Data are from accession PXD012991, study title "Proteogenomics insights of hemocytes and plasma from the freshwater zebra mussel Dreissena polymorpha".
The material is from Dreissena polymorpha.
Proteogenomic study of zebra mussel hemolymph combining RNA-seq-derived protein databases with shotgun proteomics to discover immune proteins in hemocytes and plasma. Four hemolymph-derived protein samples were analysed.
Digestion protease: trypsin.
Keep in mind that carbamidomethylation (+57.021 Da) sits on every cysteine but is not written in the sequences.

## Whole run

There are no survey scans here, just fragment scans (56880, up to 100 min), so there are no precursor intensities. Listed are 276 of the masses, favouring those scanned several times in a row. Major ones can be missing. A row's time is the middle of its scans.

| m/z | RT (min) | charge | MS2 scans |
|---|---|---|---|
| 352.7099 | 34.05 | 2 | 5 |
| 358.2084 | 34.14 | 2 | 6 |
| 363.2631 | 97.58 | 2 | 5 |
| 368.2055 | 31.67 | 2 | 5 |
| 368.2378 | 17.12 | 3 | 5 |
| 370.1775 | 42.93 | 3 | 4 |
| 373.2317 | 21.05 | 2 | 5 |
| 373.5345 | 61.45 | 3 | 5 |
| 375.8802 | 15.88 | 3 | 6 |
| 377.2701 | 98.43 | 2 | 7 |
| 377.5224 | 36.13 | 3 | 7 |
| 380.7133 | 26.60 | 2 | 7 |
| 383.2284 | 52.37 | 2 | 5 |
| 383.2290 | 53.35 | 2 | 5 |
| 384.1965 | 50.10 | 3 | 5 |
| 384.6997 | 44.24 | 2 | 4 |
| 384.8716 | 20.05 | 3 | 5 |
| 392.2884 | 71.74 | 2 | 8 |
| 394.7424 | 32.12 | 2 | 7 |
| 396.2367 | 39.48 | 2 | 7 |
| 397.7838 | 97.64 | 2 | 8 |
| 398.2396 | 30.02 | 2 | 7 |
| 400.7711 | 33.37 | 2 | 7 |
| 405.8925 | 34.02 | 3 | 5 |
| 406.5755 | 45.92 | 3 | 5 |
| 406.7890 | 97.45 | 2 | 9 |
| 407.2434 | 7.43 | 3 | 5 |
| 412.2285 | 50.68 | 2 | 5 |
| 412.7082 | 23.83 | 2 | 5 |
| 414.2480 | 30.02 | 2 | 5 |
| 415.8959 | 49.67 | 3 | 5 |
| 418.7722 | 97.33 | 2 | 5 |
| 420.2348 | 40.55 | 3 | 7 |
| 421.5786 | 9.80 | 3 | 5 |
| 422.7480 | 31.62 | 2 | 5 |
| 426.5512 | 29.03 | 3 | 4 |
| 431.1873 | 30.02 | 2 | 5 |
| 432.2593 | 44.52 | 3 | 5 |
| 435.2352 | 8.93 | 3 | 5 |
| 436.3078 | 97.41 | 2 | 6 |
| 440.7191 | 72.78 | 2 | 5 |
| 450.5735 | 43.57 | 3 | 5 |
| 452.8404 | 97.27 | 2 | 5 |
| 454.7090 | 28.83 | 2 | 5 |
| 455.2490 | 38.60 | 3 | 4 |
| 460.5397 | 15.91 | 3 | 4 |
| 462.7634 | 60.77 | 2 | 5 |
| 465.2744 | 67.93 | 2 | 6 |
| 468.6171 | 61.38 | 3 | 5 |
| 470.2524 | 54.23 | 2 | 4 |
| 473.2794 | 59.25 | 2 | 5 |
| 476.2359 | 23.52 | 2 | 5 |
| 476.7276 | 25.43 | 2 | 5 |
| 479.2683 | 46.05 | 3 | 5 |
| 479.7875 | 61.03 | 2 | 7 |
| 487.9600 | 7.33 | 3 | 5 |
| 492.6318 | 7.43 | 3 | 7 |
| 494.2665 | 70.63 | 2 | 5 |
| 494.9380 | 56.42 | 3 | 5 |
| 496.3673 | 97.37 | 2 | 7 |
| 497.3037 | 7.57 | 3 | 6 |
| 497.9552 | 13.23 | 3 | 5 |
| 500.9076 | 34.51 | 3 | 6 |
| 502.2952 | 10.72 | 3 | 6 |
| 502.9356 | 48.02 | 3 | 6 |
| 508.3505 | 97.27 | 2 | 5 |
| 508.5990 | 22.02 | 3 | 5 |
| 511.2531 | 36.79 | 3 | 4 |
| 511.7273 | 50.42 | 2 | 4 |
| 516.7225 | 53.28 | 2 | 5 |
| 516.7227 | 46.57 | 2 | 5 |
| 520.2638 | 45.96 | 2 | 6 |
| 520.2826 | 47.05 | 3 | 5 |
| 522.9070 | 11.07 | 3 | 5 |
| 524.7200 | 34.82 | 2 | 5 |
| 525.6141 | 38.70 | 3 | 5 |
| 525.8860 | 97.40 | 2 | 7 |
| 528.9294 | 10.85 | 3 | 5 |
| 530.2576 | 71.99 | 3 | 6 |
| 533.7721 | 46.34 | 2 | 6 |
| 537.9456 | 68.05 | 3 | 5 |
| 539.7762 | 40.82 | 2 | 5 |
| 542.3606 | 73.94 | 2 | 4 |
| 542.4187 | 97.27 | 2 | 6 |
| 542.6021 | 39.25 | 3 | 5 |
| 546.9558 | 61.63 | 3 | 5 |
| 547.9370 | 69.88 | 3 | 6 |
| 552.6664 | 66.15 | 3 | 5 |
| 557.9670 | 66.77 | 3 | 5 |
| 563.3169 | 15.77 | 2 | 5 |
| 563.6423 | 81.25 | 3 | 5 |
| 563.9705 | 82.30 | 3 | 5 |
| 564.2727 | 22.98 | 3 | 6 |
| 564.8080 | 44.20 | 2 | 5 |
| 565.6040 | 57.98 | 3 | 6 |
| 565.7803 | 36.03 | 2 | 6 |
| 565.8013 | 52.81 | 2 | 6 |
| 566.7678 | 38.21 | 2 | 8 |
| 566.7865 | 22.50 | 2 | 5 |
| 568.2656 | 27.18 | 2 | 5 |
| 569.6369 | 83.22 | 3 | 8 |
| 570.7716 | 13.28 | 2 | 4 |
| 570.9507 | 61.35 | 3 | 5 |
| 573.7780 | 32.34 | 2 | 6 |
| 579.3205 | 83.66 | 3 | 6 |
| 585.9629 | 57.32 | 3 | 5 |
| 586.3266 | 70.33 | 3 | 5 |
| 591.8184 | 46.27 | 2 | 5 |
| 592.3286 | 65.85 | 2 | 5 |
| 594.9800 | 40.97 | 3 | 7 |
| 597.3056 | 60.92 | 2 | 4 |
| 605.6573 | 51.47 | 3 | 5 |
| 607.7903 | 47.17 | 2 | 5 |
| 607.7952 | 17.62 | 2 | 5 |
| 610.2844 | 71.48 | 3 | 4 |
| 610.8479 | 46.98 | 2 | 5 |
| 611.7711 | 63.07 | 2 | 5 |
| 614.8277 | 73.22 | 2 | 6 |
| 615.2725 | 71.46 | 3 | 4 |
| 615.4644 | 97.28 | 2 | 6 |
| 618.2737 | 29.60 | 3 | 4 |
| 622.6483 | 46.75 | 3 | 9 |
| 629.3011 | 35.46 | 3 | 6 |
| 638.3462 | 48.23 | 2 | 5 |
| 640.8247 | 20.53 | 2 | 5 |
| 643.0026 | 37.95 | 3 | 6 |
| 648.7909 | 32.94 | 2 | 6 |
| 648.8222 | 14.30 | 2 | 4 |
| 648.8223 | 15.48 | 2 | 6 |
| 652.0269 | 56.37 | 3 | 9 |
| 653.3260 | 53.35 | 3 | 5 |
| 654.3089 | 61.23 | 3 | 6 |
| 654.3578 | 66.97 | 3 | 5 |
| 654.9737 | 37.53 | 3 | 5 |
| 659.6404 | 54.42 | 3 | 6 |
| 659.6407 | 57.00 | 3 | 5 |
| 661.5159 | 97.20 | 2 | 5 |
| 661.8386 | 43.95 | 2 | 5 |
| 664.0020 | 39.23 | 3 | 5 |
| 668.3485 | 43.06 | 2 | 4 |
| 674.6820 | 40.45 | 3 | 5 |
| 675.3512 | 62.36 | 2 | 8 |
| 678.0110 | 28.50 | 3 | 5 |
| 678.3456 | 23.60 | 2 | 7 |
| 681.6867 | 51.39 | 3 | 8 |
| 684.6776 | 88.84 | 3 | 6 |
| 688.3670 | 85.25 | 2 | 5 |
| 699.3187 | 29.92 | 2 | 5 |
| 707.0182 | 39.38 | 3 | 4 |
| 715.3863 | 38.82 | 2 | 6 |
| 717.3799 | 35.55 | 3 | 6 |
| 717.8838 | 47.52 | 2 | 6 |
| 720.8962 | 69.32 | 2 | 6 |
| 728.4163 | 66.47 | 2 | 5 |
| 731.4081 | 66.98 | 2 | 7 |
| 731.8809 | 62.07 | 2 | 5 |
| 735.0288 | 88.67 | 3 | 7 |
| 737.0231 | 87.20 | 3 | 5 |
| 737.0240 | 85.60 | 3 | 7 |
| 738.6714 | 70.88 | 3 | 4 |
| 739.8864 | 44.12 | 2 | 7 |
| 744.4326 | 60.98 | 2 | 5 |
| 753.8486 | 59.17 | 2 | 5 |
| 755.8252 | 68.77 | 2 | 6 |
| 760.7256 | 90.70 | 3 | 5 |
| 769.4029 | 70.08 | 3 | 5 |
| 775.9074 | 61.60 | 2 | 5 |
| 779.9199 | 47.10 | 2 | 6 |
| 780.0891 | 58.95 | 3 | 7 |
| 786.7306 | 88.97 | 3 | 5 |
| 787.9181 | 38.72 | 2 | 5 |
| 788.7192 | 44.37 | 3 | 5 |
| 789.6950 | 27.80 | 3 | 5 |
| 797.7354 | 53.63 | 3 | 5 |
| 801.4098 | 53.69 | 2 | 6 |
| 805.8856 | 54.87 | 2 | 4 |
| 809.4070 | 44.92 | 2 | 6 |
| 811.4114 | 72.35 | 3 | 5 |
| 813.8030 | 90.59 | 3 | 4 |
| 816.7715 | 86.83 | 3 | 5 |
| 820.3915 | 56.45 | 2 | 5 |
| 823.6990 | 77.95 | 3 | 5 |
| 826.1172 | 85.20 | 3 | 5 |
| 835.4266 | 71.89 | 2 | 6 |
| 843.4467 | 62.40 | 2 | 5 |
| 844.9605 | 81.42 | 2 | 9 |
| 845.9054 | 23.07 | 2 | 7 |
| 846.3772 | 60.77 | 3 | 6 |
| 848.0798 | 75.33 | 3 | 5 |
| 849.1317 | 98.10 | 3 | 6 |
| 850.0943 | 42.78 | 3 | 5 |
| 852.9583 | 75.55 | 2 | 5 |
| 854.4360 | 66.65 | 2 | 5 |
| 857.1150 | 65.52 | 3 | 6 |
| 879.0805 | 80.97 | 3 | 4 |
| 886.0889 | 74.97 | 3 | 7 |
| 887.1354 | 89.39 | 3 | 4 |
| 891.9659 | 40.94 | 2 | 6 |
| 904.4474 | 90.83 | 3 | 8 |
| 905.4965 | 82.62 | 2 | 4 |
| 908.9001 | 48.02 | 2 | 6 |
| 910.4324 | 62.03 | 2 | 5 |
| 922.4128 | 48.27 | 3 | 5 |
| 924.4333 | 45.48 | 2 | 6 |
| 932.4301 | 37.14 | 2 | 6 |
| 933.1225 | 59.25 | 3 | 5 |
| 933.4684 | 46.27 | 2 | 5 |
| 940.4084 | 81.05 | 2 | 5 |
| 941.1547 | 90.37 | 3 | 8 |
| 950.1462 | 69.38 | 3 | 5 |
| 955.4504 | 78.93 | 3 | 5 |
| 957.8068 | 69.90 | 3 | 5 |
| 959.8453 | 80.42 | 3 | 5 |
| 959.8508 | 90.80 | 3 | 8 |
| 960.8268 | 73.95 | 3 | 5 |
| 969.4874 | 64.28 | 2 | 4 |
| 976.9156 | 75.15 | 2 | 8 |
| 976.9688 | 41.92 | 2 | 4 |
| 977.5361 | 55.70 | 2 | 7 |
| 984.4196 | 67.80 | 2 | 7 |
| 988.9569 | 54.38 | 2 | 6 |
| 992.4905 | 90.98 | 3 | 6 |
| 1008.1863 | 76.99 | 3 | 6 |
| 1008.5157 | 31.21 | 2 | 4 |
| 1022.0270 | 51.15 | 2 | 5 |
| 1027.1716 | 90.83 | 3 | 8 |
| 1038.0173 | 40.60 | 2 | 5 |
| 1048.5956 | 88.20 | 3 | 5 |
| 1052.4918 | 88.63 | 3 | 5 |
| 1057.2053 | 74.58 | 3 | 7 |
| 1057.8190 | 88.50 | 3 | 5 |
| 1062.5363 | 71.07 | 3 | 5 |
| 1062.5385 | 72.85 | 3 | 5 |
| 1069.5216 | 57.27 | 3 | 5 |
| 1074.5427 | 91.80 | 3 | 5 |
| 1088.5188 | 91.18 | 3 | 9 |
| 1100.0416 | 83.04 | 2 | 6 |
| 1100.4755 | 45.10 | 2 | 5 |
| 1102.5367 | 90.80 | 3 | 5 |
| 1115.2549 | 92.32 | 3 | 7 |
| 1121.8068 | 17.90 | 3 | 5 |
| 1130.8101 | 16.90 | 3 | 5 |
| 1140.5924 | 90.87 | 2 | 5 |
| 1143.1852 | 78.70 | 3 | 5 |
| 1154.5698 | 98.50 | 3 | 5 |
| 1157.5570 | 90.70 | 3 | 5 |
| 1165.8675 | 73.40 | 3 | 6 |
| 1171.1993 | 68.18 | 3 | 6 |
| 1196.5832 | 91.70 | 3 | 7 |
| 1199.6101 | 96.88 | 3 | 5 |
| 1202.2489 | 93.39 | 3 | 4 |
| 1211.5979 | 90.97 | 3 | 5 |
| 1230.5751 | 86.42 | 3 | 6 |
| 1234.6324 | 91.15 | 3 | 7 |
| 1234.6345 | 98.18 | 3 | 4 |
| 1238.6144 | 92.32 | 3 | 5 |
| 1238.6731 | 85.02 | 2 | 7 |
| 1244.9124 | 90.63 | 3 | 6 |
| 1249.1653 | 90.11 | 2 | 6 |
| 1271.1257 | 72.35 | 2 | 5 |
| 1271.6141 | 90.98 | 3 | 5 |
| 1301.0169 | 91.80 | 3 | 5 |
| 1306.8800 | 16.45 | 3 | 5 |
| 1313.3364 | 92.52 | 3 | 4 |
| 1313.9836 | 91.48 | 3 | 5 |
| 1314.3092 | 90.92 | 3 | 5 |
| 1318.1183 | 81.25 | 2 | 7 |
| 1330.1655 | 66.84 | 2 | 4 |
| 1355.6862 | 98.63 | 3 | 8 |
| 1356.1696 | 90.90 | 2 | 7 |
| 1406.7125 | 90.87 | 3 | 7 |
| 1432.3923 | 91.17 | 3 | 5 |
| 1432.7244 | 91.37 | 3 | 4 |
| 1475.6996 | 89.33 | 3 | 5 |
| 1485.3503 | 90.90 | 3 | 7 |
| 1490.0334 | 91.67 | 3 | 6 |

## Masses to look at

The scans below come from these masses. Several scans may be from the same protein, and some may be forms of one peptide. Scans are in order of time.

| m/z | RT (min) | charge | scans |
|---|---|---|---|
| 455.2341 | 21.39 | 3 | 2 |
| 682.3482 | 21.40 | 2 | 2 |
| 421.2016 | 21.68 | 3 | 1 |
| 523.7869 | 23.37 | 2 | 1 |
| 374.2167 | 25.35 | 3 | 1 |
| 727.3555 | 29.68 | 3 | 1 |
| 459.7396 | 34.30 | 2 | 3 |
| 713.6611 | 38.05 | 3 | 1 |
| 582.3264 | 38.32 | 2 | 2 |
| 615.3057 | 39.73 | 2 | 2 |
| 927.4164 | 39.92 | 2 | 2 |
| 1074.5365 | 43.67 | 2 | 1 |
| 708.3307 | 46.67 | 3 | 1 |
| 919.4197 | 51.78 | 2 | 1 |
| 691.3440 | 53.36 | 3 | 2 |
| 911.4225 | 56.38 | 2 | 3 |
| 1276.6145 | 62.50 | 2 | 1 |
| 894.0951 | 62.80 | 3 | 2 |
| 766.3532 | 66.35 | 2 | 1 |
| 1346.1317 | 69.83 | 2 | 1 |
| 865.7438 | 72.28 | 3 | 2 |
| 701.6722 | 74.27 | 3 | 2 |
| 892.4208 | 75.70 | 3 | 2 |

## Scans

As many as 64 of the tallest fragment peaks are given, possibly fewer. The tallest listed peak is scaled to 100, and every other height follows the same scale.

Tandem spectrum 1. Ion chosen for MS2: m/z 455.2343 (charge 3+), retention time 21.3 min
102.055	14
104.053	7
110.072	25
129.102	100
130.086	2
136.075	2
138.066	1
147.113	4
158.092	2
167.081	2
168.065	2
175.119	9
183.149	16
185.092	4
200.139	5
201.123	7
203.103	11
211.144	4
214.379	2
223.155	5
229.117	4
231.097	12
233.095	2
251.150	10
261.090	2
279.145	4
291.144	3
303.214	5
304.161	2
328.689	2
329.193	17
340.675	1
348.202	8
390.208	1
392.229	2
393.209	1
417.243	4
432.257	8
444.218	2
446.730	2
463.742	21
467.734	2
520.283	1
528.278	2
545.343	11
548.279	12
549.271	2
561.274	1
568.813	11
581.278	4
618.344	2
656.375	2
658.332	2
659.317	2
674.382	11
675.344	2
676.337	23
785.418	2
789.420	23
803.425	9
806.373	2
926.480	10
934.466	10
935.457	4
Fragment matches: 129.102 y1-H2O; 102.055 imm. E; 545.343 y4; 674.382 y5; 934.466 y7; 803.425 y6; 432.257 y3; 104.053 imm. M; 303.214 y2; 200.139 b2; 147.113 y1; 656.375 y5-H2O; 130.086 y1-NH3; 785.418 y6-H2O; 328.689 y5-H2O(2+); 467.734 y7(2+); 561.274 b5; 393.209 y6-H2O(2+)
Shortlist:
#1 AKTEMEELERK [0.99]

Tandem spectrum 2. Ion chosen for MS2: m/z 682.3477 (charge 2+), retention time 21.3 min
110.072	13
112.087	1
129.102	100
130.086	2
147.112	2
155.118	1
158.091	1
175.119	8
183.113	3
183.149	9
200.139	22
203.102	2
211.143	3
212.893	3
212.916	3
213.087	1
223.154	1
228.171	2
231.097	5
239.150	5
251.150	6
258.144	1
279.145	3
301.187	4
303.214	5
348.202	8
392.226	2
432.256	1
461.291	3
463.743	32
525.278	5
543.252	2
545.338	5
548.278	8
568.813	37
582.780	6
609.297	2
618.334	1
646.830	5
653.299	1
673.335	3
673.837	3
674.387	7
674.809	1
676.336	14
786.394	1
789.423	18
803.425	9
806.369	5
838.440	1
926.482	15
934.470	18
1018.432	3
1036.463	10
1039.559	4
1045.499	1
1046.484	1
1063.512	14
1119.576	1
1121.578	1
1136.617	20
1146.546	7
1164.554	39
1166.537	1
The same neutral mass as scan 1, in a different charge state and at about the same time. Recurring here: scan 1's b2, y1, y2, y3, y4, y5, y6 and y7.
Fragment matches: 129.102 y1-H2O; 1164.554 y9; 200.139 b2; 934.470 y7; 1063.512 y8; 803.425 y6; 674.387 y5; 1146.546 y9-H2O; 582.780 y9(2+); 303.214 y2; 545.338 y4; 646.830 y10(2+); 301.187 b3; 673.837 prec-NH3(2+); 673.335 prec-H2O(2+); 183.113 b2-NH3; 130.086 y1-NH3; 147.112 y1; 543.252 b5-H2O; 609.297 b10(2+); 432.256 y3; 1046.484 y8-NH3; 1045.499 y8-H2O; 786.394 y6-NH3; 112.087 imm. R-NH3
Shortlist:
#1 AKTEMEELERK [0.99]

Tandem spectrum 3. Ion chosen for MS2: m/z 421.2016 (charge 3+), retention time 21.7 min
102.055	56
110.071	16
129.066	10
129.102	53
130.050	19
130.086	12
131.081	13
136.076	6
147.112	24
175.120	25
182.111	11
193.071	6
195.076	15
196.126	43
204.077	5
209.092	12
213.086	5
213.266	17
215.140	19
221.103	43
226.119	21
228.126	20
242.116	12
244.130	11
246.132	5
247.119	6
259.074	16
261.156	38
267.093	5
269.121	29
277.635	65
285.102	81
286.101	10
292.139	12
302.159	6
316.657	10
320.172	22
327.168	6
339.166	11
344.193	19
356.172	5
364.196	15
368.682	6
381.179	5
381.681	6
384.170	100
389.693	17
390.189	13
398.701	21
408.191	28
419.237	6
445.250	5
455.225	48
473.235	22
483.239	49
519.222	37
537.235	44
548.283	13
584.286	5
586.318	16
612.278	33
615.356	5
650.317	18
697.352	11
Fragment matches: 384.170 b3; 285.102 b2; 102.055 imm. E; 129.102 y1-H2O; 483.239 b4; 537.235 y4; 221.103 b2-CH4SO; 261.156 y2; 519.222 y4-H2O; 612.278 b5; 269.121 y4(2+); 408.191 y3; 147.112 y1; 320.172 b3-CH4SO; 473.235 y4-CH4SO; 344.193 y3-CH4SO; 650.317 y5; 110.071 imm. H; 586.318 y5-CH4SO; 548.283 b5-CH4SO; 131.081 y2(2+); 130.086 y1-NH3; 244.130 y2-NH3; 316.657 y5-H2O(2+); 419.237 b4-CH4SO; 584.286 a5; 267.093 b2-H2O; 381.179 y6-H2O(2+); 356.172 a3
Shortlist:
#1 M(ox)HVVEIEM(ox)NK [0.99]

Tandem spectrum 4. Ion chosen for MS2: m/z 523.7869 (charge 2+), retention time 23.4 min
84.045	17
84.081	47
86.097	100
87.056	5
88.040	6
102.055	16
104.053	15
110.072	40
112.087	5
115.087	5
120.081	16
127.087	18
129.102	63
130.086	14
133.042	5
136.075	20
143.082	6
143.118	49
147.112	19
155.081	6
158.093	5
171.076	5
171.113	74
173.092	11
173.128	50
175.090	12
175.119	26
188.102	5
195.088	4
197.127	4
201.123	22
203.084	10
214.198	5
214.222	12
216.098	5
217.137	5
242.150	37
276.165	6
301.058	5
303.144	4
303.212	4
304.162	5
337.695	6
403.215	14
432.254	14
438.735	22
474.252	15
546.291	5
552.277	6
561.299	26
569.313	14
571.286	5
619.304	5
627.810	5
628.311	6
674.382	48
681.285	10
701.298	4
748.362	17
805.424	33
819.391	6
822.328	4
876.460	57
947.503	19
Fragment matches: 86.097 imm. L/I; 171.113 b2; 129.102 y1-H2O; 876.460 y7; 143.118 a2; 674.382 y5; 84.081 imm. K-NH3; 242.150 b3; 805.424 y6; 561.299 y4; 438.735 y7(2+); 147.112 y1; 947.503 y8; 84.045 imm. E-H2O; 102.055 imm. E; 474.252 y8(2+); 104.053 imm. M; 130.086 y1-NH3; 403.215 y6(2+); 432.254 y3; 175.090 AM-CO internal; 203.084 AM internal; 143.082 AA internal; 337.695 y5(2+); 115.087 AA-CO internal; 112.087 imm. R-NH3; 303.212 y2
Shortlist:
#1 VAAMLEERK [0.99]

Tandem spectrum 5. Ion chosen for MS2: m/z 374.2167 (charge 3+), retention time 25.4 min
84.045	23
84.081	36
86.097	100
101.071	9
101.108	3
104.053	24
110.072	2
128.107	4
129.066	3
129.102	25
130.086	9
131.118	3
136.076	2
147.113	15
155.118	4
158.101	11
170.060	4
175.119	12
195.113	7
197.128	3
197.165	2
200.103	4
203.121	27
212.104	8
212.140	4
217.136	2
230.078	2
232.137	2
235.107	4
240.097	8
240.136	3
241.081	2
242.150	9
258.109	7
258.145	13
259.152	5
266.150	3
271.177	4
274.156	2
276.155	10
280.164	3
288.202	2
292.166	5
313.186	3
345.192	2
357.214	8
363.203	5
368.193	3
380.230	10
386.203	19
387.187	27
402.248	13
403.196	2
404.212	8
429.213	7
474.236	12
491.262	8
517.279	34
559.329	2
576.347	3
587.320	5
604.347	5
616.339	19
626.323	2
Fragment matches: 86.097 imm. L/I; 84.081 imm. K-NH3; 387.187 y3-NH3; 129.102 y1-H2O; 84.045 imm. E-H2O; 386.203 y3-H2O; 147.113 y1; 258.145 y2-H2O; 474.236 b4-NH3; 276.155 y2; 130.086 y1-NH3; 242.150 QI internal; 101.071 imm. Q; 240.097 QE-H2O internal; 491.262 b4; 404.212 y3; 258.109 QE internal; 587.320 b5-NH3; 363.203 b3; 604.347 b5; 259.152 y4(2+); 292.166 b2; 200.103 AQ internal; 235.107 YA internal; 101.108 a1; 576.347 a5; 313.186 AQI internal; 274.156 b2-H2O; 345.192 b3-H2O; 136.076 imm. Y
Shortlist:
#1 KYAQIIQEK [0.99]

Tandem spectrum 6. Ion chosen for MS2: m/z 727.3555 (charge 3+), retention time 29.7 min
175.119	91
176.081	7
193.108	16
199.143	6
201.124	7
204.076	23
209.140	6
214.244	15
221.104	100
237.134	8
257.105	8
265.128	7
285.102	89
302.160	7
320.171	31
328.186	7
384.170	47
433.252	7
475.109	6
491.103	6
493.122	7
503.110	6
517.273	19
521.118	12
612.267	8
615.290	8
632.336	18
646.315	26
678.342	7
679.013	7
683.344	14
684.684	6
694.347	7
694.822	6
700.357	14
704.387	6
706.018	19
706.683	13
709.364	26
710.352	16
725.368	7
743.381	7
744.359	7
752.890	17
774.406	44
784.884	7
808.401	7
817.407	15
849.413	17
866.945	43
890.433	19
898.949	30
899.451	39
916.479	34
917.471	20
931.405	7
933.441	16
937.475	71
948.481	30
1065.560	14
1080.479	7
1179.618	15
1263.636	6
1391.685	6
Relative to scan 3, this peptide measures about 918.46 Da heavier. Recurring here: scan 3's b2 and b3. Shifted by that mass: scan 3's y1 to 1065.560 (y8 here), y2 to 1179.618 (y9 here).
Fragment matches: 221.104 b2-CH4SO; 175.119 y1; 285.102 b2; 937.475 y7; 384.170 b3; 774.406 y6; 866.945 y14-CH4SO(2+); 899.451 y14(2+) isotope; 916.479 y15-CH4SO(2+); 320.171 b3-CH4SO; 898.949 y14(2+); 948.481 y15(2+); 646.315 y5; 890.433 y14-NH3(2+); 706.018 prec-CH4SO(3+); 517.273 y4; 849.413 y13(2+); 752.890 y12-CH4SO(2+); 1179.618 y9; 817.407 y13-CH4SO(2+); 1065.560 y8; 237.134 HV internal; 257.105 a2; 784.884 y12(2+); 328.186 VVE internal; 678.342 y16(3+); 725.368 b6; 209.140 HV-CO internal; 1391.685 y11-CH4SO; 694.822 b11-H2O(2+); 199.143 VV internal
Shortlist:
#1 M(ox)HVVEIEM(ox)NKYKENLDR [0.99]

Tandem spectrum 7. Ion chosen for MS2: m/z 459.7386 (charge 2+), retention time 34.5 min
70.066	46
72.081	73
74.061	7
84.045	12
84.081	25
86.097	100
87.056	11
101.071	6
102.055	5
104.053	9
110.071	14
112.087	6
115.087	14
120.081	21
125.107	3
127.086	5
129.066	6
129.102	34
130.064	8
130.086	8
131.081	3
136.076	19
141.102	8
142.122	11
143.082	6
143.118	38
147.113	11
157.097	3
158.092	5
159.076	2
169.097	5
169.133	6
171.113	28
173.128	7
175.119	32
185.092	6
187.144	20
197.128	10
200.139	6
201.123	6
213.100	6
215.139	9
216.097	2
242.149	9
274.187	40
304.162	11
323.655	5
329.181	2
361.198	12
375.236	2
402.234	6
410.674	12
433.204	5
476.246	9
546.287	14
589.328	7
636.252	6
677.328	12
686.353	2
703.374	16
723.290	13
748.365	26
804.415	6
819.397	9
Relative to scan 4, the neutral mass is about 128.10 Da lighter. Recurring here: that scan's b2 and b3. Shifted by that mass: scan 4's y2 to 175.119 (y1 here), y3 to 304.162 (y2 here), y4 to 433.204 (y3 here), y5 to 546.287 (y4 here), y6 to 677.328 (y5 here).
Fragment matches: 86.097 imm. L/I; 72.081 imm. V; 143.118 a2; 175.119 y1; 171.113 b2; 748.365 y6; 115.087 AA-CO internal; 546.287 y4; 677.328 y5; 84.045 imm. E-H2O; 304.162 y2; 242.149 b3; 104.053 imm. M; 819.397 y7; 112.087 imm. R-NH3; 143.082 AA internal; 433.204 y3; 102.055 imm. E; 158.092 y1-NH3
Shortlist:
#1 VAAMLEER [0.99]
Probable second peptide in the scan: LTNLSDVR/2 at m/z 459.26, with 215.139 b2; 274.187 y2; 329.181 b3; 476.246 y4; 589.328 y5; 703.374 y6; 804.415 y7

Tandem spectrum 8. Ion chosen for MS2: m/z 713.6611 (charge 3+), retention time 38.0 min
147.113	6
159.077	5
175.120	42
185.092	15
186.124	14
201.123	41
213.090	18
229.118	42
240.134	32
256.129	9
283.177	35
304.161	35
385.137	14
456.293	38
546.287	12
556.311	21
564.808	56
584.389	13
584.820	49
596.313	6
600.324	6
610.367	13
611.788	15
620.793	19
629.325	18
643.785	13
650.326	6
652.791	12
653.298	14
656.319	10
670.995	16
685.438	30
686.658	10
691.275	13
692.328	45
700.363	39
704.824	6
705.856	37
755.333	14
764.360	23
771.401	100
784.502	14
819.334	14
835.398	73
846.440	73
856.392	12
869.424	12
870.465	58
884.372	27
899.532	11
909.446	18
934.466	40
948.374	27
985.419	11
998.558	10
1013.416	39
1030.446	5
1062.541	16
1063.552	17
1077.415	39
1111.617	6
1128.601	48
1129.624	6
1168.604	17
Relative to scan 7, the neutral mass is about 1220.50 Da heavier. The peaks in common include that scan's y1, y2 and y4.
Fragment matches: 771.401 y7-CH4SO; 835.398 y7; 870.465 y8-CH4SO; 692.328 prec-CH4SO(3+); 175.120 y1; 934.466 y8; 1013.416 b8-CH4SO; 1077.415 b8; 700.363 y6-CH4SO; 304.161 y2; 948.374 b7; 884.372 b7-CH4SO; 764.360 y6; 629.325 y5-CH4SO; 819.334 b6; 653.298 b10(2+) isotope; 755.333 b6-CH4SO; 643.785 b10-H2O(2+); 691.275 b5; 546.287 y4; 652.791 b10(2+); 998.558 y9-CH4SO; 596.313 y10(2+)
Shortlist:
#1 ERM(ox)EEQEEKVAAM(ox)LEER [0.99]

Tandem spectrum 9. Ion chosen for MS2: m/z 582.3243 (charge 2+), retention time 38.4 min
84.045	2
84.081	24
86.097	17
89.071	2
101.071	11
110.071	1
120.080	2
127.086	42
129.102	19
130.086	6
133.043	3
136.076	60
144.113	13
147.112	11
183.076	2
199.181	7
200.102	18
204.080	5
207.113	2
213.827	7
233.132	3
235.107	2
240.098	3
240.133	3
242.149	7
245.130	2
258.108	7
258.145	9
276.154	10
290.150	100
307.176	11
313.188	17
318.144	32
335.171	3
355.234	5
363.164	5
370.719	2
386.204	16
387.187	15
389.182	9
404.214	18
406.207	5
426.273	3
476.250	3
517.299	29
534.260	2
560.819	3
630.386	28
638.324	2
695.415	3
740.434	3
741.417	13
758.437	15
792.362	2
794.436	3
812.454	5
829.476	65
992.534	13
Compared with scan 5, this peptide measures about 43.01 Da heavier. Shared peaks include that scan's y1, y2 and y3. Shifted by that mass: that scan's b2 to 335.171, b3 to 406.207, b4 to 534.260.
Fragment matches: 829.476 y7; 136.076 imm. Y; 318.144 b2-NH3; 517.299 y4; 630.386 y5; 84.081 imm. K-NH3; 129.102 y1-H2O; 404.214 y3; 200.102 AQ internal; 86.097 imm. L/I; 313.188 AQI internal; 386.204 y3-H2O; 758.437 y6; 387.187 y3-NH3; 992.534 y8; 144.113 a1; 741.417 y6-NH3; 307.176 a2; 147.112 y1; 101.071 imm. Q; 276.154 y2; 389.182 b3-NH3; 258.145 y2-H2O; 242.149 QI internal; 258.108 QE internal; 130.086 y1-NH3; 406.207 b3; 355.234 QII internal; 363.164 YAQ internal; 812.454 y7-NH3; 740.434 y6-H2O; 426.273 AQII internal; 335.171 b2; 476.250 YAQI internal; 240.098 QE-H2O internal; 207.113 YA-CO internal; 84.045 imm. E-H2O; 235.107 YA internal; 370.719 y6-H2O(2+); 534.260 b4
Shortlist:
#1 K(carb)YAQIIQEK [0.90]

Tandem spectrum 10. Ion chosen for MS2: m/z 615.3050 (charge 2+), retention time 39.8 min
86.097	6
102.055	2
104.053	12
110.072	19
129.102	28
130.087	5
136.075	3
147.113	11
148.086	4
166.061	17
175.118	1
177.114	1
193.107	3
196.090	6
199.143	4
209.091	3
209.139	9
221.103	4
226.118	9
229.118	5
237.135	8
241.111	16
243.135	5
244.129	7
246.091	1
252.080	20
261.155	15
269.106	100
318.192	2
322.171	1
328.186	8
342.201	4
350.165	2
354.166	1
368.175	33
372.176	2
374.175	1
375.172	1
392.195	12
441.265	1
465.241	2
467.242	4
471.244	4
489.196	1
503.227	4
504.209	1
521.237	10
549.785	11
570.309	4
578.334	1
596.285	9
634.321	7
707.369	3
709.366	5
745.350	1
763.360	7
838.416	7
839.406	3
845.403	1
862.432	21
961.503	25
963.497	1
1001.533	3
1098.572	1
Fragment matches: 269.106 b2; 368.175 b3; 129.102 y1-H2O; 961.503 y8; 862.432 y7; 110.072 imm. H; 241.111 a2; 261.155 y2; 104.053 imm. M; 392.195 y3; 147.113 y1; 549.785 y9(2+); 521.237 y4; 209.139 HV-CO internal; 596.285 b5; 328.186 VVE internal; 237.135 HV internal; 763.360 y6; 838.416 b7; 244.129 y2-NH3; 634.321 y5; 86.097 imm. L/I; 130.087 y1-NH3; 243.135 EI internal; 709.366 b6; 229.118 VE internal; 467.242 b4; 342.201 VEI internal; 503.227 y4-H2O; 471.244 VEIE internal; 199.143 VV internal; 372.176 EIE internal; 350.165 b3-H2O; 102.055 imm. E; 375.172 y3-NH3; 354.166 EIE-H2O internal; 845.403 y7-NH3; 246.091 MN internal; 745.350 y6-H2O; 504.209 y4-NH3; 374.175 IEM internal
Shortlist:
#1 MHVVEIEMNK [0.99]

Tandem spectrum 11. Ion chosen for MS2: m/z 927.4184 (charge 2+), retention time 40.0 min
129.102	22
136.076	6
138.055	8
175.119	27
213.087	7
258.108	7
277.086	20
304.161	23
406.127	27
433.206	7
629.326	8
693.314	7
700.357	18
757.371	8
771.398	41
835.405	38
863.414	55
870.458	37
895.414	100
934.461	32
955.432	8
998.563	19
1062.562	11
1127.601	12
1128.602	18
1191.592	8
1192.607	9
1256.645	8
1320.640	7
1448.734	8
Relative to scan 8, this peptide measures about 285.14 Da lighter. The peaks in common include that scan's y1, y2, y7 and y8. Shifted by that mass: that scan's b5 to 406.127 (b3 here).
Fragment matches: 895.414 prec-CH4SO(2+); 771.398 y7-CH4SO; 835.405 y7; 934.461 y8; 175.119 y1; 406.127 b3; 304.161 y2; 277.086 b2; 998.563 y9-CH4SO; 700.357 y6-CH4SO; 1127.601 y10-CH4SO; 1062.562 y9; 1191.592 y10; 955.432 b8-CH4SO; 629.326 y5-CH4SO; 1256.645 y11-CH4SO; 1320.640 y11; 693.314 y5; 433.206 y3; 213.087 b2-CH4SO
Shortlist:
#1 M(ox)EEQEEKVAAM(ox)LEER [0.99]

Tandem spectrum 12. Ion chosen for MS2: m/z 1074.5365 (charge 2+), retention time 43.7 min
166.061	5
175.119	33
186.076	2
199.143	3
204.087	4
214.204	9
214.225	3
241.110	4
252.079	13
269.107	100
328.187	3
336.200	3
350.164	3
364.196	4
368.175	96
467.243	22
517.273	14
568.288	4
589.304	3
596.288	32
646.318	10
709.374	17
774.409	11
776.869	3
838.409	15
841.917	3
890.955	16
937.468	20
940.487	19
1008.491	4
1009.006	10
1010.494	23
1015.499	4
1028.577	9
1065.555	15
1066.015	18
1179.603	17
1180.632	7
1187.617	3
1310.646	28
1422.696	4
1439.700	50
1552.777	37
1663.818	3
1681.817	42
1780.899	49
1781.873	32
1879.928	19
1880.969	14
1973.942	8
Relative to scan 6, the neutral mass is about 31.99 Da lighter. Recurring here: scan 6's y1, y4, y5, y6, y7, y8 and y9.
Fragment matches: 269.107 b2; 368.175 b3; 1439.700 y11; 1780.899 y14; 1681.817 y13; 1552.777 y12; 175.119 y1; 596.288 b5; 1310.646 y10; 467.243 b4; 937.468 y7; 940.487 y15(2+); 1879.928 y15; 1066.015 prec-NH3(2+); 1179.603 y9; 709.374 b6; 890.955 y14(2+); 838.409 b7; 1065.555 y8; 517.273 y4; 774.409 y6; 1009.006 y16(2+); 646.318 y5; 1973.942 b16; 241.110 a2; 568.288 a5; 1422.696 y11-NH3; 350.164 b3-H2O; 1663.818 y13-H2O; 336.200 HVV internal; 199.143 VV internal; 328.187 VVE internal
Shortlist:
#1 MHVVEIEMNKYKENLDR [0.99]

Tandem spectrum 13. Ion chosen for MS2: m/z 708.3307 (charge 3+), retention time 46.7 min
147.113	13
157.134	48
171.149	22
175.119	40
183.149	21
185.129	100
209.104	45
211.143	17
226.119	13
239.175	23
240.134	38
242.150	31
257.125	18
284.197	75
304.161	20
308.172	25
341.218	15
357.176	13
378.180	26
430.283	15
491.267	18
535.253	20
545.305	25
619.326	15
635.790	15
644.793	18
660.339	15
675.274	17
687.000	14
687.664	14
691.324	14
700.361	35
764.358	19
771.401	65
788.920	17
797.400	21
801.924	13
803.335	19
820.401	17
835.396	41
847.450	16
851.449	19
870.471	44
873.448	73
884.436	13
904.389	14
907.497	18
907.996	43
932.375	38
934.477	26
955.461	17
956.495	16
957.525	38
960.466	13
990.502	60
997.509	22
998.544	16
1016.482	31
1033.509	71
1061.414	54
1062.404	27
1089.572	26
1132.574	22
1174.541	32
Compared with scan 8, this peptide measures about 15.99 Da lighter. Recurring here: scan 8's y1, y2, y6 and y7. Moved by the same mass, divided by the ion's charge: scan 8's b5 to 675.274, b6 to 803.335, b7 to 932.375, b8 to 1061.414, b10(2+) to 644.793.
Fragment matches: 771.401 y7-CH4SO; 1061.414 b8; 870.471 y8-CH4SO; 835.396 y7; 175.119 y1; 932.375 b7; 700.361 y6-CH4SO; 304.161 y2; 803.335 b6; 764.358 y6; 644.793 b10(2+); 675.274 b5; 635.790 b10-H2O(2+); 687.000 prec-CH4SO(3+)
Shortlist:
#1 ERMEEQEEKVAAM(ox)LEER [0.99]

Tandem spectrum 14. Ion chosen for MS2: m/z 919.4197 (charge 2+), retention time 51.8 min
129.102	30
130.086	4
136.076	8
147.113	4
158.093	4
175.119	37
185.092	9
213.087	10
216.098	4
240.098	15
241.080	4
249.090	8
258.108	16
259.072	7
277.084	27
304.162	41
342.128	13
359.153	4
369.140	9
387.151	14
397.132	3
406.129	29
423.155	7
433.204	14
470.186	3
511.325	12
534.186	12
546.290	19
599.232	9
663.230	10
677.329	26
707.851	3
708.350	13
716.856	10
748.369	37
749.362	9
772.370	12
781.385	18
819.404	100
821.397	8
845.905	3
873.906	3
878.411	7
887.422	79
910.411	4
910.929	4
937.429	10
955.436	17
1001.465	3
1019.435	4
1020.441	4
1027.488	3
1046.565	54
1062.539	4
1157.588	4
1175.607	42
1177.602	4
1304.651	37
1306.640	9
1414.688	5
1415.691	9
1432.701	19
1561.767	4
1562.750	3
Compared with scan 11, the neutral mass is about 16.00 Da lighter. Shared peaks include that scan's b2, b3, y1, y2 and y3. Shifted by that mass: that scan's y5 to 677.329, y7 to 819.404, y9 to 1046.565, y10 to 1175.607, y11 to 1304.651.
Fragment matches: 819.404 y7; 887.422 prec-CH4SO(2+); 1046.565 y9; 1175.607 y10; 304.162 y2; 748.369 y6; 1304.651 y11; 175.119 y1; 406.129 b3; 277.084 b2; 677.329 y5; 1432.701 y12; 546.290 y4; 781.385 y13(2+); 955.436 b8-CH4SO; 258.108 EQ internal; 240.098 EQ-H2O internal; 387.151 EEQ internal; 433.204 y3; 342.128 b3-CH4SO; 708.350 y12-NH3(2+); 534.186 b4; 772.370 y13-H2O(2+); 663.230 b5; 213.087 b2-CH4SO; 716.856 y12(2+); 369.140 EEQ-H2O internal; 1415.691 y12-NH3; 599.232 b5-CH4SO; 249.090 a2; 259.072 b2-H2O; 1414.688 y12-H2O; 1020.441 b8 isotope; 1561.767 y13; 1019.435 b8; 158.093 y1-NH3; 910.411 prec-H2O(2+); 1157.588 y10-H2O; 707.851 y12-H2O(2+); 470.186 b4-CH4SO; 845.905 y14(2+)
Shortlist:
#1 M(ox)EEQEEKVAAMLEER [0.99]

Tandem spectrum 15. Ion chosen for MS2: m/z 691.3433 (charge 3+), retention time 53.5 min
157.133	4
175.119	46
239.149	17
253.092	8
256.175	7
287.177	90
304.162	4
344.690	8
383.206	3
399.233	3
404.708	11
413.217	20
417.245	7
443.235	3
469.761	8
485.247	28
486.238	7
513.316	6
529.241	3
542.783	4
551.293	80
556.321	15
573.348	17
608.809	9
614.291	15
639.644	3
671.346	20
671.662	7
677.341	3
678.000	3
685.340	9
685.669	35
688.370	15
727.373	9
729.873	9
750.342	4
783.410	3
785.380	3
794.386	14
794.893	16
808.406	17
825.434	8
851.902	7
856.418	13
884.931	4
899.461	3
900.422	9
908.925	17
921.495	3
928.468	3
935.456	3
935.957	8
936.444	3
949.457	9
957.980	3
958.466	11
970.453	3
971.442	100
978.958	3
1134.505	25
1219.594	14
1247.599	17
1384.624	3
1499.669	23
Fragment matches: 971.442 b8; 287.177 y4(2+); 551.293 y8(2+); 175.119 y1; 685.669 prec-NH3(3+); 485.247 b4; 1134.505 b9; 1499.669 b12; 413.217 y6(2+); 671.346 y5-NH3; 573.348 y4; 808.406 y6-NH3; 239.149 b2-NH3; 1247.599 b10; 908.925 y14(2+); 794.893 y12(2+) isotope; 614.291 b5; 688.370 y5; 556.321 y4-NH3; 1219.594 a10; 794.386 y12(2+); 856.418 b7; 404.708 y6-NH3(2+); 729.873 y11(2+); 900.422 y14-NH3(2+); 949.457 b15(2+); 608.809 y9(2+); 685.340 prec-H2O(3+); 727.373 b6; 825.434 y6; 469.761 y7(2+); 253.092 HD internal; 344.690 y5(2+); 851.902 y13(2+); 256.175 b2; 884.931 b14(2+); 750.342 b12(2+); 304.162 y2; 542.783 y8-NH3(2+); 785.380 y12-H2O(2+); 529.241 DYLH internal; 443.235 y3-NH3; 921.495 y7-NH3; 399.233 IRE internal
Shortlist:
#1 VRNDELEDYLHDIRER [0.99]

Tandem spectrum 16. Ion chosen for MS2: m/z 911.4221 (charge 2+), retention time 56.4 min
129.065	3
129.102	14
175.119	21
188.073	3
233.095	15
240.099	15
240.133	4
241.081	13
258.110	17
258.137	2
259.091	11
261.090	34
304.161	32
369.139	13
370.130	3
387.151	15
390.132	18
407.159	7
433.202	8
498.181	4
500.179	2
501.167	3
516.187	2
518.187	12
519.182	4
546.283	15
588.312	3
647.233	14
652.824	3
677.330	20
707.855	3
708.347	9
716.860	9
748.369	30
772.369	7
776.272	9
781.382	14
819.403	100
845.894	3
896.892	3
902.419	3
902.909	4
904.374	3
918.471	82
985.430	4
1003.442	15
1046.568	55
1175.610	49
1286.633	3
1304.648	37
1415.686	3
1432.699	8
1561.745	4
Against scan 14, this peptide measures about 16.00 Da lighter. Shared peaks include that scan's y9, y10, y11, y12, y12(2+), y13, y13(2+) and y14(2+). Shifted by that mass: scan 14's b2 to 261.090, b3 to 390.132, b4 to 518.187, b5 to 647.233, b8 to 1003.442.
Fragment matches: 819.403 y7; 918.471 y8; 1046.568 y9; 1175.610 y10; 1304.648 y11; 261.090 b2; 304.161 y2; 748.369 y6; 175.119 y1; 677.330 y5; 390.132 b3; 258.110 EQ internal; 546.283 y4; 233.095 a2; 1003.442 b8; 387.151 EEQ internal; 240.099 EQ-H2O internal; 781.382 y13(2+); 647.233 b5; 369.139 EEQ-H2O internal; 241.081 EE-H2O internal; 518.187 b4; 259.091 EE internal; 708.347 y12-NH3(2+); 776.272 b6; 716.860 y12(2+); 433.202 y3; 1432.699 y12; 772.369 y13-H2O(2+); 902.909 prec-NH3(2+); 1561.745 y13; 985.430 b8-H2O; 1286.633 y11-H2O; 845.894 y14(2+); 501.167 b4-NH3; 707.855 y12-H2O(2+); 1415.686 y12-NH3; 904.374 b7; 902.419 prec-H2O(2+); 588.312 y10(2+); 652.824 y11(2+); 500.179 b4-H2O
Shortlist:
#1 MEEQEEKVAAMLEER [0.99]

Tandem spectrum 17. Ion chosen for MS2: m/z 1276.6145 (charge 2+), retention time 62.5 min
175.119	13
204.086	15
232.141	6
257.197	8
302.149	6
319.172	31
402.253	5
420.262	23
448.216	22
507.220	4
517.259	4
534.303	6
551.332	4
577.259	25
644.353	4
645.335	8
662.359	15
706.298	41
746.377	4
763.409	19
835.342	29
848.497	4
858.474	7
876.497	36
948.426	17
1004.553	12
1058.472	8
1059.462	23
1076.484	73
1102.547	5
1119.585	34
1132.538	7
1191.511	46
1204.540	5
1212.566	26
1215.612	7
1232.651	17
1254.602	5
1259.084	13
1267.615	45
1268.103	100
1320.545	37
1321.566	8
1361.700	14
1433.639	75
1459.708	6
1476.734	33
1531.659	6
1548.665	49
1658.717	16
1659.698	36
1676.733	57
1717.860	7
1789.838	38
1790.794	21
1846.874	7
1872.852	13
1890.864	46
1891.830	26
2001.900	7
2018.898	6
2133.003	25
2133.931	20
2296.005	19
Fragment matches: 1268.103 prec-NH3(2+); 1433.639 y12; 1076.484 y9; 1676.733 y14; 1548.665 y13; 1191.511 y10; 1890.864 y16; 1267.615 prec-H2O(2+); 706.298 y6; 1320.545 y11; 1659.698 y14-NH3; 876.497 b7; 1119.585 b9; 1476.734 b12; 319.172 y3; 835.342 y7; 1212.566 y20(2+); 577.259 y5; 1059.462 y9-NH3; 420.262 b3; 448.216 y4; 763.409 b6; 2296.005 y19; 948.426 y8; 1232.651 b10; 1658.717 y14-H2O; 662.359 b5; 1361.700 b11; 175.119 y1; 1872.852 y16-H2O; 1004.553 b8; 1058.472 y9-H2O; 257.197 b2; 645.335 b5-NH3; 858.474 b7-H2O; 1717.860 b14; 2001.900 y17-NH3; 2018.898 y17; 232.141 y2; 1459.708 b12-NH3; 1531.659 y13-NH3; 302.149 y3-NH3; 534.303 b4; 1102.547 b9-NH3; 402.253 b3-H2O; 746.377 b6-NH3; 644.353 b5-H2O; 848.497 a7; 507.220 YNQT internal
Shortlist:
#1 KKYNQTIQDLEDQLEEEESGR [0.99]

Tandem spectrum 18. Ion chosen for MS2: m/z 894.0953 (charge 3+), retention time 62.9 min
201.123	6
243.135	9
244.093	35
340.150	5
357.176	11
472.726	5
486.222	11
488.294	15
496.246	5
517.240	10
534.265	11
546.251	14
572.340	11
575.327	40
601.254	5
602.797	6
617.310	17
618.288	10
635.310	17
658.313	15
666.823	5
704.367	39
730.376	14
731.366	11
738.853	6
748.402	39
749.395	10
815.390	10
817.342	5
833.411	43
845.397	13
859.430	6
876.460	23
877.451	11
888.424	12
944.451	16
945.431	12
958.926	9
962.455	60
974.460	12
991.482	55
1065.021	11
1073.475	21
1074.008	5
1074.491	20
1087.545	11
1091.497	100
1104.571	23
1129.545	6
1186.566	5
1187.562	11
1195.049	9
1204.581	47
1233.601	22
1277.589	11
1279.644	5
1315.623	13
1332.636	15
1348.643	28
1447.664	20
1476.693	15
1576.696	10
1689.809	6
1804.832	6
Fragment matches: 1091.497 y9; 962.455 y8; 991.482 b8; 1204.581 y10; 833.411 y7; 575.327 y5; 704.367 y6; 748.402 b6; 244.093 QD internal; 1348.643 b11; 876.460 b7; 1104.571 b9; 1233.601 b10; 1073.475 y9-H2O; 1447.664 y12; 617.310 b10(2+); 635.310 b5; 944.451 y8-H2O; 658.313 y11-NH3(2+); 488.294 y4; 1476.693 b12; 1332.636 y11; 546.251 y9(2+); 1315.623 y11-NH3; 845.397 y14(2+); 945.431 y8-NH3; 974.460 b8-NH3; 888.424 prec-NH3(3+); 486.222 QDLE internal; 357.176 IQD internal; 1187.562 y10-NH3; 731.366 b6-NH3; 534.265 b4; 1087.545 b9-NH3; 1576.696 y13; 618.288 b5-NH3; 517.240 b4-NH3; 815.390 y7-H2O; 243.135 LE internal; 1195.049 y20(2+); 738.853 b12(2+); 1689.809 y14; 602.797 y10(2+); 859.430 b7-NH3; 1804.832 y15; 496.246 b8(2+); 1186.566 y10-H2O; 666.823 y11(2+); 472.726 y8-H2O(2+); 1074.008 y18(2+)
Shortlist:
#1 KYNQTIQDLEDQLEEEESGRQK [0.99]

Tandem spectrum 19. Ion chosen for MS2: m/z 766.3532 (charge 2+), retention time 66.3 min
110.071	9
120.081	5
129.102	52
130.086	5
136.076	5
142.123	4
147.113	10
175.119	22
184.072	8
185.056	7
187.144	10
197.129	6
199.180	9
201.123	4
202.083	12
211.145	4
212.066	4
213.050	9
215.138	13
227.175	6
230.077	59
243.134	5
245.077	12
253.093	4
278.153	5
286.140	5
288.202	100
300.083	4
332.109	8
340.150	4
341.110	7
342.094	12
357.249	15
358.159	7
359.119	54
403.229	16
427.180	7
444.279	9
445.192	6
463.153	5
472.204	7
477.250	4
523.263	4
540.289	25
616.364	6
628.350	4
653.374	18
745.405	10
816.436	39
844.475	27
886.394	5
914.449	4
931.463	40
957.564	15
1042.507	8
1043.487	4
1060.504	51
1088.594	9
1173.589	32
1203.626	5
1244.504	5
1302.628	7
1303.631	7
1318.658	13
Fragment matches: 288.202 y2; 230.077 b2; 359.119 b3; 1060.504 y8; 931.463 y7; 816.436 y6; 1173.589 y9; 540.289 y4; 175.119 y1; 653.374 y5; 403.229 y3; 202.083 a2; 245.077 DE internal; 342.094 b3-NH3; 213.050 b2-NH3; 110.071 imm. H; 358.159 DEL internal; 341.110 b3-H2O; 472.204 b4; 1303.631 y10 isotope; 1302.628 y10; 1244.504 b10; 136.076 imm. Y; 243.134 EL internal; 1043.487 y8-NH3; 253.093 HD internal; 340.150 DEL-H2O internal; 212.066 b2-H2O; 523.263 y4-NH3
Shortlist:
#1 NDELEDYLHDIR [0.99]
Probable second peptide in the scan: LTDDMIVETASPLK/2 at m/z 766.90, with 147.113 y1; 215.138 b2; 357.249 y3; 444.279 y4; 445.192 b4; 616.364 y6; 745.405 y7; 844.475 y8; 957.564 y9; 1088.594 y10; 1203.626 y11; 1318.658 y12

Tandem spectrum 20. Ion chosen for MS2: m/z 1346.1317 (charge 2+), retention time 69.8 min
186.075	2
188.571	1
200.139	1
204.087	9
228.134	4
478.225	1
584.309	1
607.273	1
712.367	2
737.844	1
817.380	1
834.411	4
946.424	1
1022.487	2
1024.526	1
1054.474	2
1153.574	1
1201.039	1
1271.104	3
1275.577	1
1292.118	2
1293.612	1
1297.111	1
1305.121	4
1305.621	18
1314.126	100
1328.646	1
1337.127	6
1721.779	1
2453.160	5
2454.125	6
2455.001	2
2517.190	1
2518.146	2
Fragment matches: 1314.126 prec-CH4SO(2+); 1337.127 prec-H2O(2+); 2453.160 b22-CH4SO; 228.134 b2; 834.411 y7; 1022.487 y18-CH4SO(2+); 712.367 b6; 1054.474 y18(2+); 478.225 y4; 2517.190 b22; 1024.526 b9; 1153.574 b10; 584.309 b5; 607.273 y5; 817.380 y7-NH3; 946.424 y8-NH3; 200.139 a2
Shortlist:
#1 NILNEQLQAEAEM(ox)VEEARETSDR [0.90]

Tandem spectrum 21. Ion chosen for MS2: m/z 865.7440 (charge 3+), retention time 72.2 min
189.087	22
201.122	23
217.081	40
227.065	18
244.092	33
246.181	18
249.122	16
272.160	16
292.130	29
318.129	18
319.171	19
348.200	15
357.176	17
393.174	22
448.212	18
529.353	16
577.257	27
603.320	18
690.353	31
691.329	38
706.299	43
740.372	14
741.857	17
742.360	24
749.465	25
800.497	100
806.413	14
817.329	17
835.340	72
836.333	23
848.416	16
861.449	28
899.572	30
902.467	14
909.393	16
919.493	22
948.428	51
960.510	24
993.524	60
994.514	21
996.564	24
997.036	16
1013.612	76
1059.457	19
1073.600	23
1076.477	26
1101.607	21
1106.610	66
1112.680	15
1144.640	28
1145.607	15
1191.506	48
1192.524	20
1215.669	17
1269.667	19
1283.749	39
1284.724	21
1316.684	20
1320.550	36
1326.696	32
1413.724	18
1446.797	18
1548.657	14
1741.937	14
Relative to scan 17, the neutral mass is about 43.00 Da heavier. Shared peaks include that scan's y5, y6, y7, y8, y9, y10, y11 and y13. Moved by the same mass: that scan's b6 to 806.413, b7 to 919.493.
Fragment matches: 835.340 y7; 948.428 y8; 1191.506 y10; 706.299 y6; 1320.550 y11; 577.257 y5; 1076.477 y9; 919.493 b7; 1059.457 y9-NH3; 319.171 y3; 448.212 y4; 357.176 IQD internal; 817.329 y7-H2O; 806.413 b6; 902.467 b7-NH3; 1548.657 y13
Shortlist:
#1 K(carb)KYNQTIQDLEDQLEEEESGR [0.50]
#2 KK(carb)YNQTIQDLEDQLEEEESGR [0.35]

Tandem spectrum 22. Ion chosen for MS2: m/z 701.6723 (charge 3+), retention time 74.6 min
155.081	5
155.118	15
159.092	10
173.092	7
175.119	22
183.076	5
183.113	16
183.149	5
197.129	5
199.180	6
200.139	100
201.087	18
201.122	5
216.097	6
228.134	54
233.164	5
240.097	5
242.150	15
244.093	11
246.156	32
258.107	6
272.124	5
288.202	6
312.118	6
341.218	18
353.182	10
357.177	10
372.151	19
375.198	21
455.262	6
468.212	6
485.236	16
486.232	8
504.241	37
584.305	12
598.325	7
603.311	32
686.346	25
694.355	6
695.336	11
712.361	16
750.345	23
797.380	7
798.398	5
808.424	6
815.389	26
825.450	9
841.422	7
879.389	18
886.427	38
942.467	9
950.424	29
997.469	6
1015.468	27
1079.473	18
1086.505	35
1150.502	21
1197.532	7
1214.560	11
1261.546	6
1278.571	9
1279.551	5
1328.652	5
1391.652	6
Relative to scan 20, this peptide measures about 588.25 Da lighter. Shared peaks include that scan's b2, b5 and b6. Moved by the same mass: scan 20's y7 to 246.156 (y2 here).
Fragment matches: 200.139 a2; 228.134 b2; 886.427 y8-CH4SO; 504.241 y4; 1086.505 y10-CH4SO; 603.311 y5; 246.156 y2; 950.424 y8; 1015.468 y9-CH4SO; 815.389 y7-CH4SO; 686.346 y6-CH4SO; 750.345 y6; 175.119 y1; 375.198 y3; 1150.502 y10; 372.151 NEQ internal; 879.389 y7; 201.087 AE internal; 1079.473 y9; 341.218 b3; 712.361 b6; 485.236 LNEQ internal; 242.150 QL internal; 584.305 b5; 1214.560 y11-CH4SO; 695.336 b6-NH3; 244.093 NE internal; 357.177 LNE internal; 825.450 b7; 1278.571 y11; 486.232 y4-H2O; 173.092 AE-CO internal; 808.424 b7-NH3; 216.097 NE-CO internal; 694.355 b6-H2O; 455.262 b4; 1261.546 y11-NH3; 258.107 EQ internal; 1391.652 y12; 183.076 AE-H2O internal; 272.124 AEA internal; 240.097 EQ-H2O internal
Shortlist:
#1 NILNEQLQAEAEM(ox)VEEAR [0.99]

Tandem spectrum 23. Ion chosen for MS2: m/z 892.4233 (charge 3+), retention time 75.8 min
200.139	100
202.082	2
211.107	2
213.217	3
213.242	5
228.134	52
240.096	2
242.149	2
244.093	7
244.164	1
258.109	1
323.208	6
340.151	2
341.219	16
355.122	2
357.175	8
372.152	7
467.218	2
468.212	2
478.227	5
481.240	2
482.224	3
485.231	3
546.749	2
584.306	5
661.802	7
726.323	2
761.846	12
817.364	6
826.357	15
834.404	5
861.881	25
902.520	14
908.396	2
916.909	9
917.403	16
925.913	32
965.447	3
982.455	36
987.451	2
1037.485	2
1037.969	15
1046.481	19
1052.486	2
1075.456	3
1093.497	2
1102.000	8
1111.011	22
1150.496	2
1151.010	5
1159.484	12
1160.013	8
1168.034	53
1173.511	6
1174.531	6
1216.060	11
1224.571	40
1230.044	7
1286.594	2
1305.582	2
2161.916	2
Compared with scan 20, the neutral mass is about 16.00 Da lighter. Recurring here: scan 20's b2, b5, y4 and y7. Shifted by that mass, divided by the ion's charge: scan 20's y18(2+) to 1046.481.
Fragment matches: 200.139 a2; 1168.034 y20(2+); 228.134 b2; 1224.571 y21(2+); 982.455 y17(2+); 925.913 y16(2+); 861.881 y15(2+); 1111.011 y19(2+); 1046.481 y18(2+); 917.403 y16-NH3(2+); 341.219 b3; 1037.969 y18-NH3(2+); 826.357 y14(2+); 761.846 y13(2+); 1216.060 y21-NH3(2+); 916.909 y16-H2O(2+); 357.175 LNE internal; 1102.000 y19-H2O(2+); 661.802 y11(2+); 244.093 NE internal; 372.152 NEQ internal; 1174.531 y10-NH3; 323.208 b3-H2O; 584.306 b5; 478.227 y4; 834.404 y7; 482.224 y8(2+); 1075.456 y9-NH3; 1305.582 y11-NH3; 1037.485 y18-H2O(2+); 726.323 y12(2+); 211.107 b2-NH3; 240.096 EQ-H2O internal; 242.149 QL internal; 546.749 y9(2+); 258.109 EQ internal
Shortlist:
#1 NILNEQLQAEAEMVEEARETSDR [0.99]

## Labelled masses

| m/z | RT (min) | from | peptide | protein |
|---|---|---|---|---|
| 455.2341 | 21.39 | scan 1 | AKTEMEELERK | Myosin motor domain-containing protein (A0A9D4RDQ0) |
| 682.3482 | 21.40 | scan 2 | AKTEMEELERK | Myosin motor domain-containing protein (A0A9D4RDQ0) |
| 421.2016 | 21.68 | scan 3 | M(ox)HVVEIEM(ox)NK | Myosin motor domain-containing protein (A0A9D4RDQ0) |
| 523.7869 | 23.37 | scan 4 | VAAMLEERK | Myosin motor domain-containing protein (A0A9D4RDQ0) |
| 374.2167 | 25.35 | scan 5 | KYAQIIQEK | Myosin motor domain-containing protein (A0A9D4RDQ0) |
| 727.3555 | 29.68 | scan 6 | M(ox)HVVEIEM(ox)NKYKENLDR | Myosin motor domain-containing protein (A0A9D4RDQ0) |
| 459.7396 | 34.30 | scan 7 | VAAMLEER | Myosin motor domain-containing protein (A0A9D4RDQ0) |
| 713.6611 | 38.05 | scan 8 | ERM(ox)EEQEEKVAAM(ox)LEER | Myosin motor domain-containing protein (A0A9D4RDQ0) |
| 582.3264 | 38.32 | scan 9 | K(carb)YAQIIQEK | Myosin motor domain-containing protein (A0A9D4RDQ0) |
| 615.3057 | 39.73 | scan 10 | MHVVEIEMNK | Myosin motor domain-containing protein (A0A9D4RDQ0) |
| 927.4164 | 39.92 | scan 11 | M(ox)EEQEEKVAAM(ox)LEER | Myosin motor domain-containing protein (A0A9D4RDQ0) |
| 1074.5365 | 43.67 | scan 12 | MHVVEIEMNKYKENLDR | Myosin motor domain-containing protein (A0A9D4RDQ0) |
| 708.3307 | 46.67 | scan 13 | ERMEEQEEKVAAM(ox)LEER | Myosin motor domain-containing protein (A0A9D4RDQ0) |
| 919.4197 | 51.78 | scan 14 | M(ox)EEQEEKVAAMLEER | Myosin motor domain-containing protein (A0A9D4RDQ0) |
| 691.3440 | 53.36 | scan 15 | VRNDELEDYLHDIRER | Myosin motor domain-containing protein (A0A9D4RDQ0) |
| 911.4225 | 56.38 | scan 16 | MEEQEEKVAAMLEER | Myosin motor domain-containing protein (A0A9D4RDQ0) |
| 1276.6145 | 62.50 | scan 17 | KKYNQTIQDLEDQLEEEESGR | Myosin motor domain-containing protein (A0A9D4RDQ0) |
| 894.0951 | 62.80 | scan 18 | KYNQTIQDLEDQLEEEESGRQK | Myosin motor domain-containing protein (A0A9D4RDQ0) |
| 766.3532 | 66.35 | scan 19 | NDELEDYLHDIR | Myosin motor domain-containing protein (A0A9D4RDQ0) |
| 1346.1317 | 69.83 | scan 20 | NILNEQLQAEAEM(ox)VEEARETSDR | Myosin motor domain-containing protein (A0A9D4RDQ0) |
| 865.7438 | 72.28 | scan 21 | K(carb)KYNQTIQDLEDQLEEEESGR (site uncertain) | Myosin motor domain-containing protein (A0A9D4RDQ0) |
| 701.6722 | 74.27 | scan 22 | NILNEQLQAEAEM(ox)VEEAR | Myosin motor domain-containing protein (A0A9D4RDQ0) |
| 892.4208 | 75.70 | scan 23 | NILNEQLQAEAEMVEEARETSDR | Myosin motor domain-containing protein (A0A9D4RDQ0) |

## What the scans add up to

- Scans 1, 2, 3, 4, 5, 6, 7, 8, 9, 10, 11, 12, 13, 14, 15, 16, 17, 18, 19, 20, 21, 22 and 23: 14 peptides of Myosin motor domain-containing protein (DPMN_026642, A0A9D4RDQ0). These scans cover residues 747-805 and 808-861 of its 1856 residues.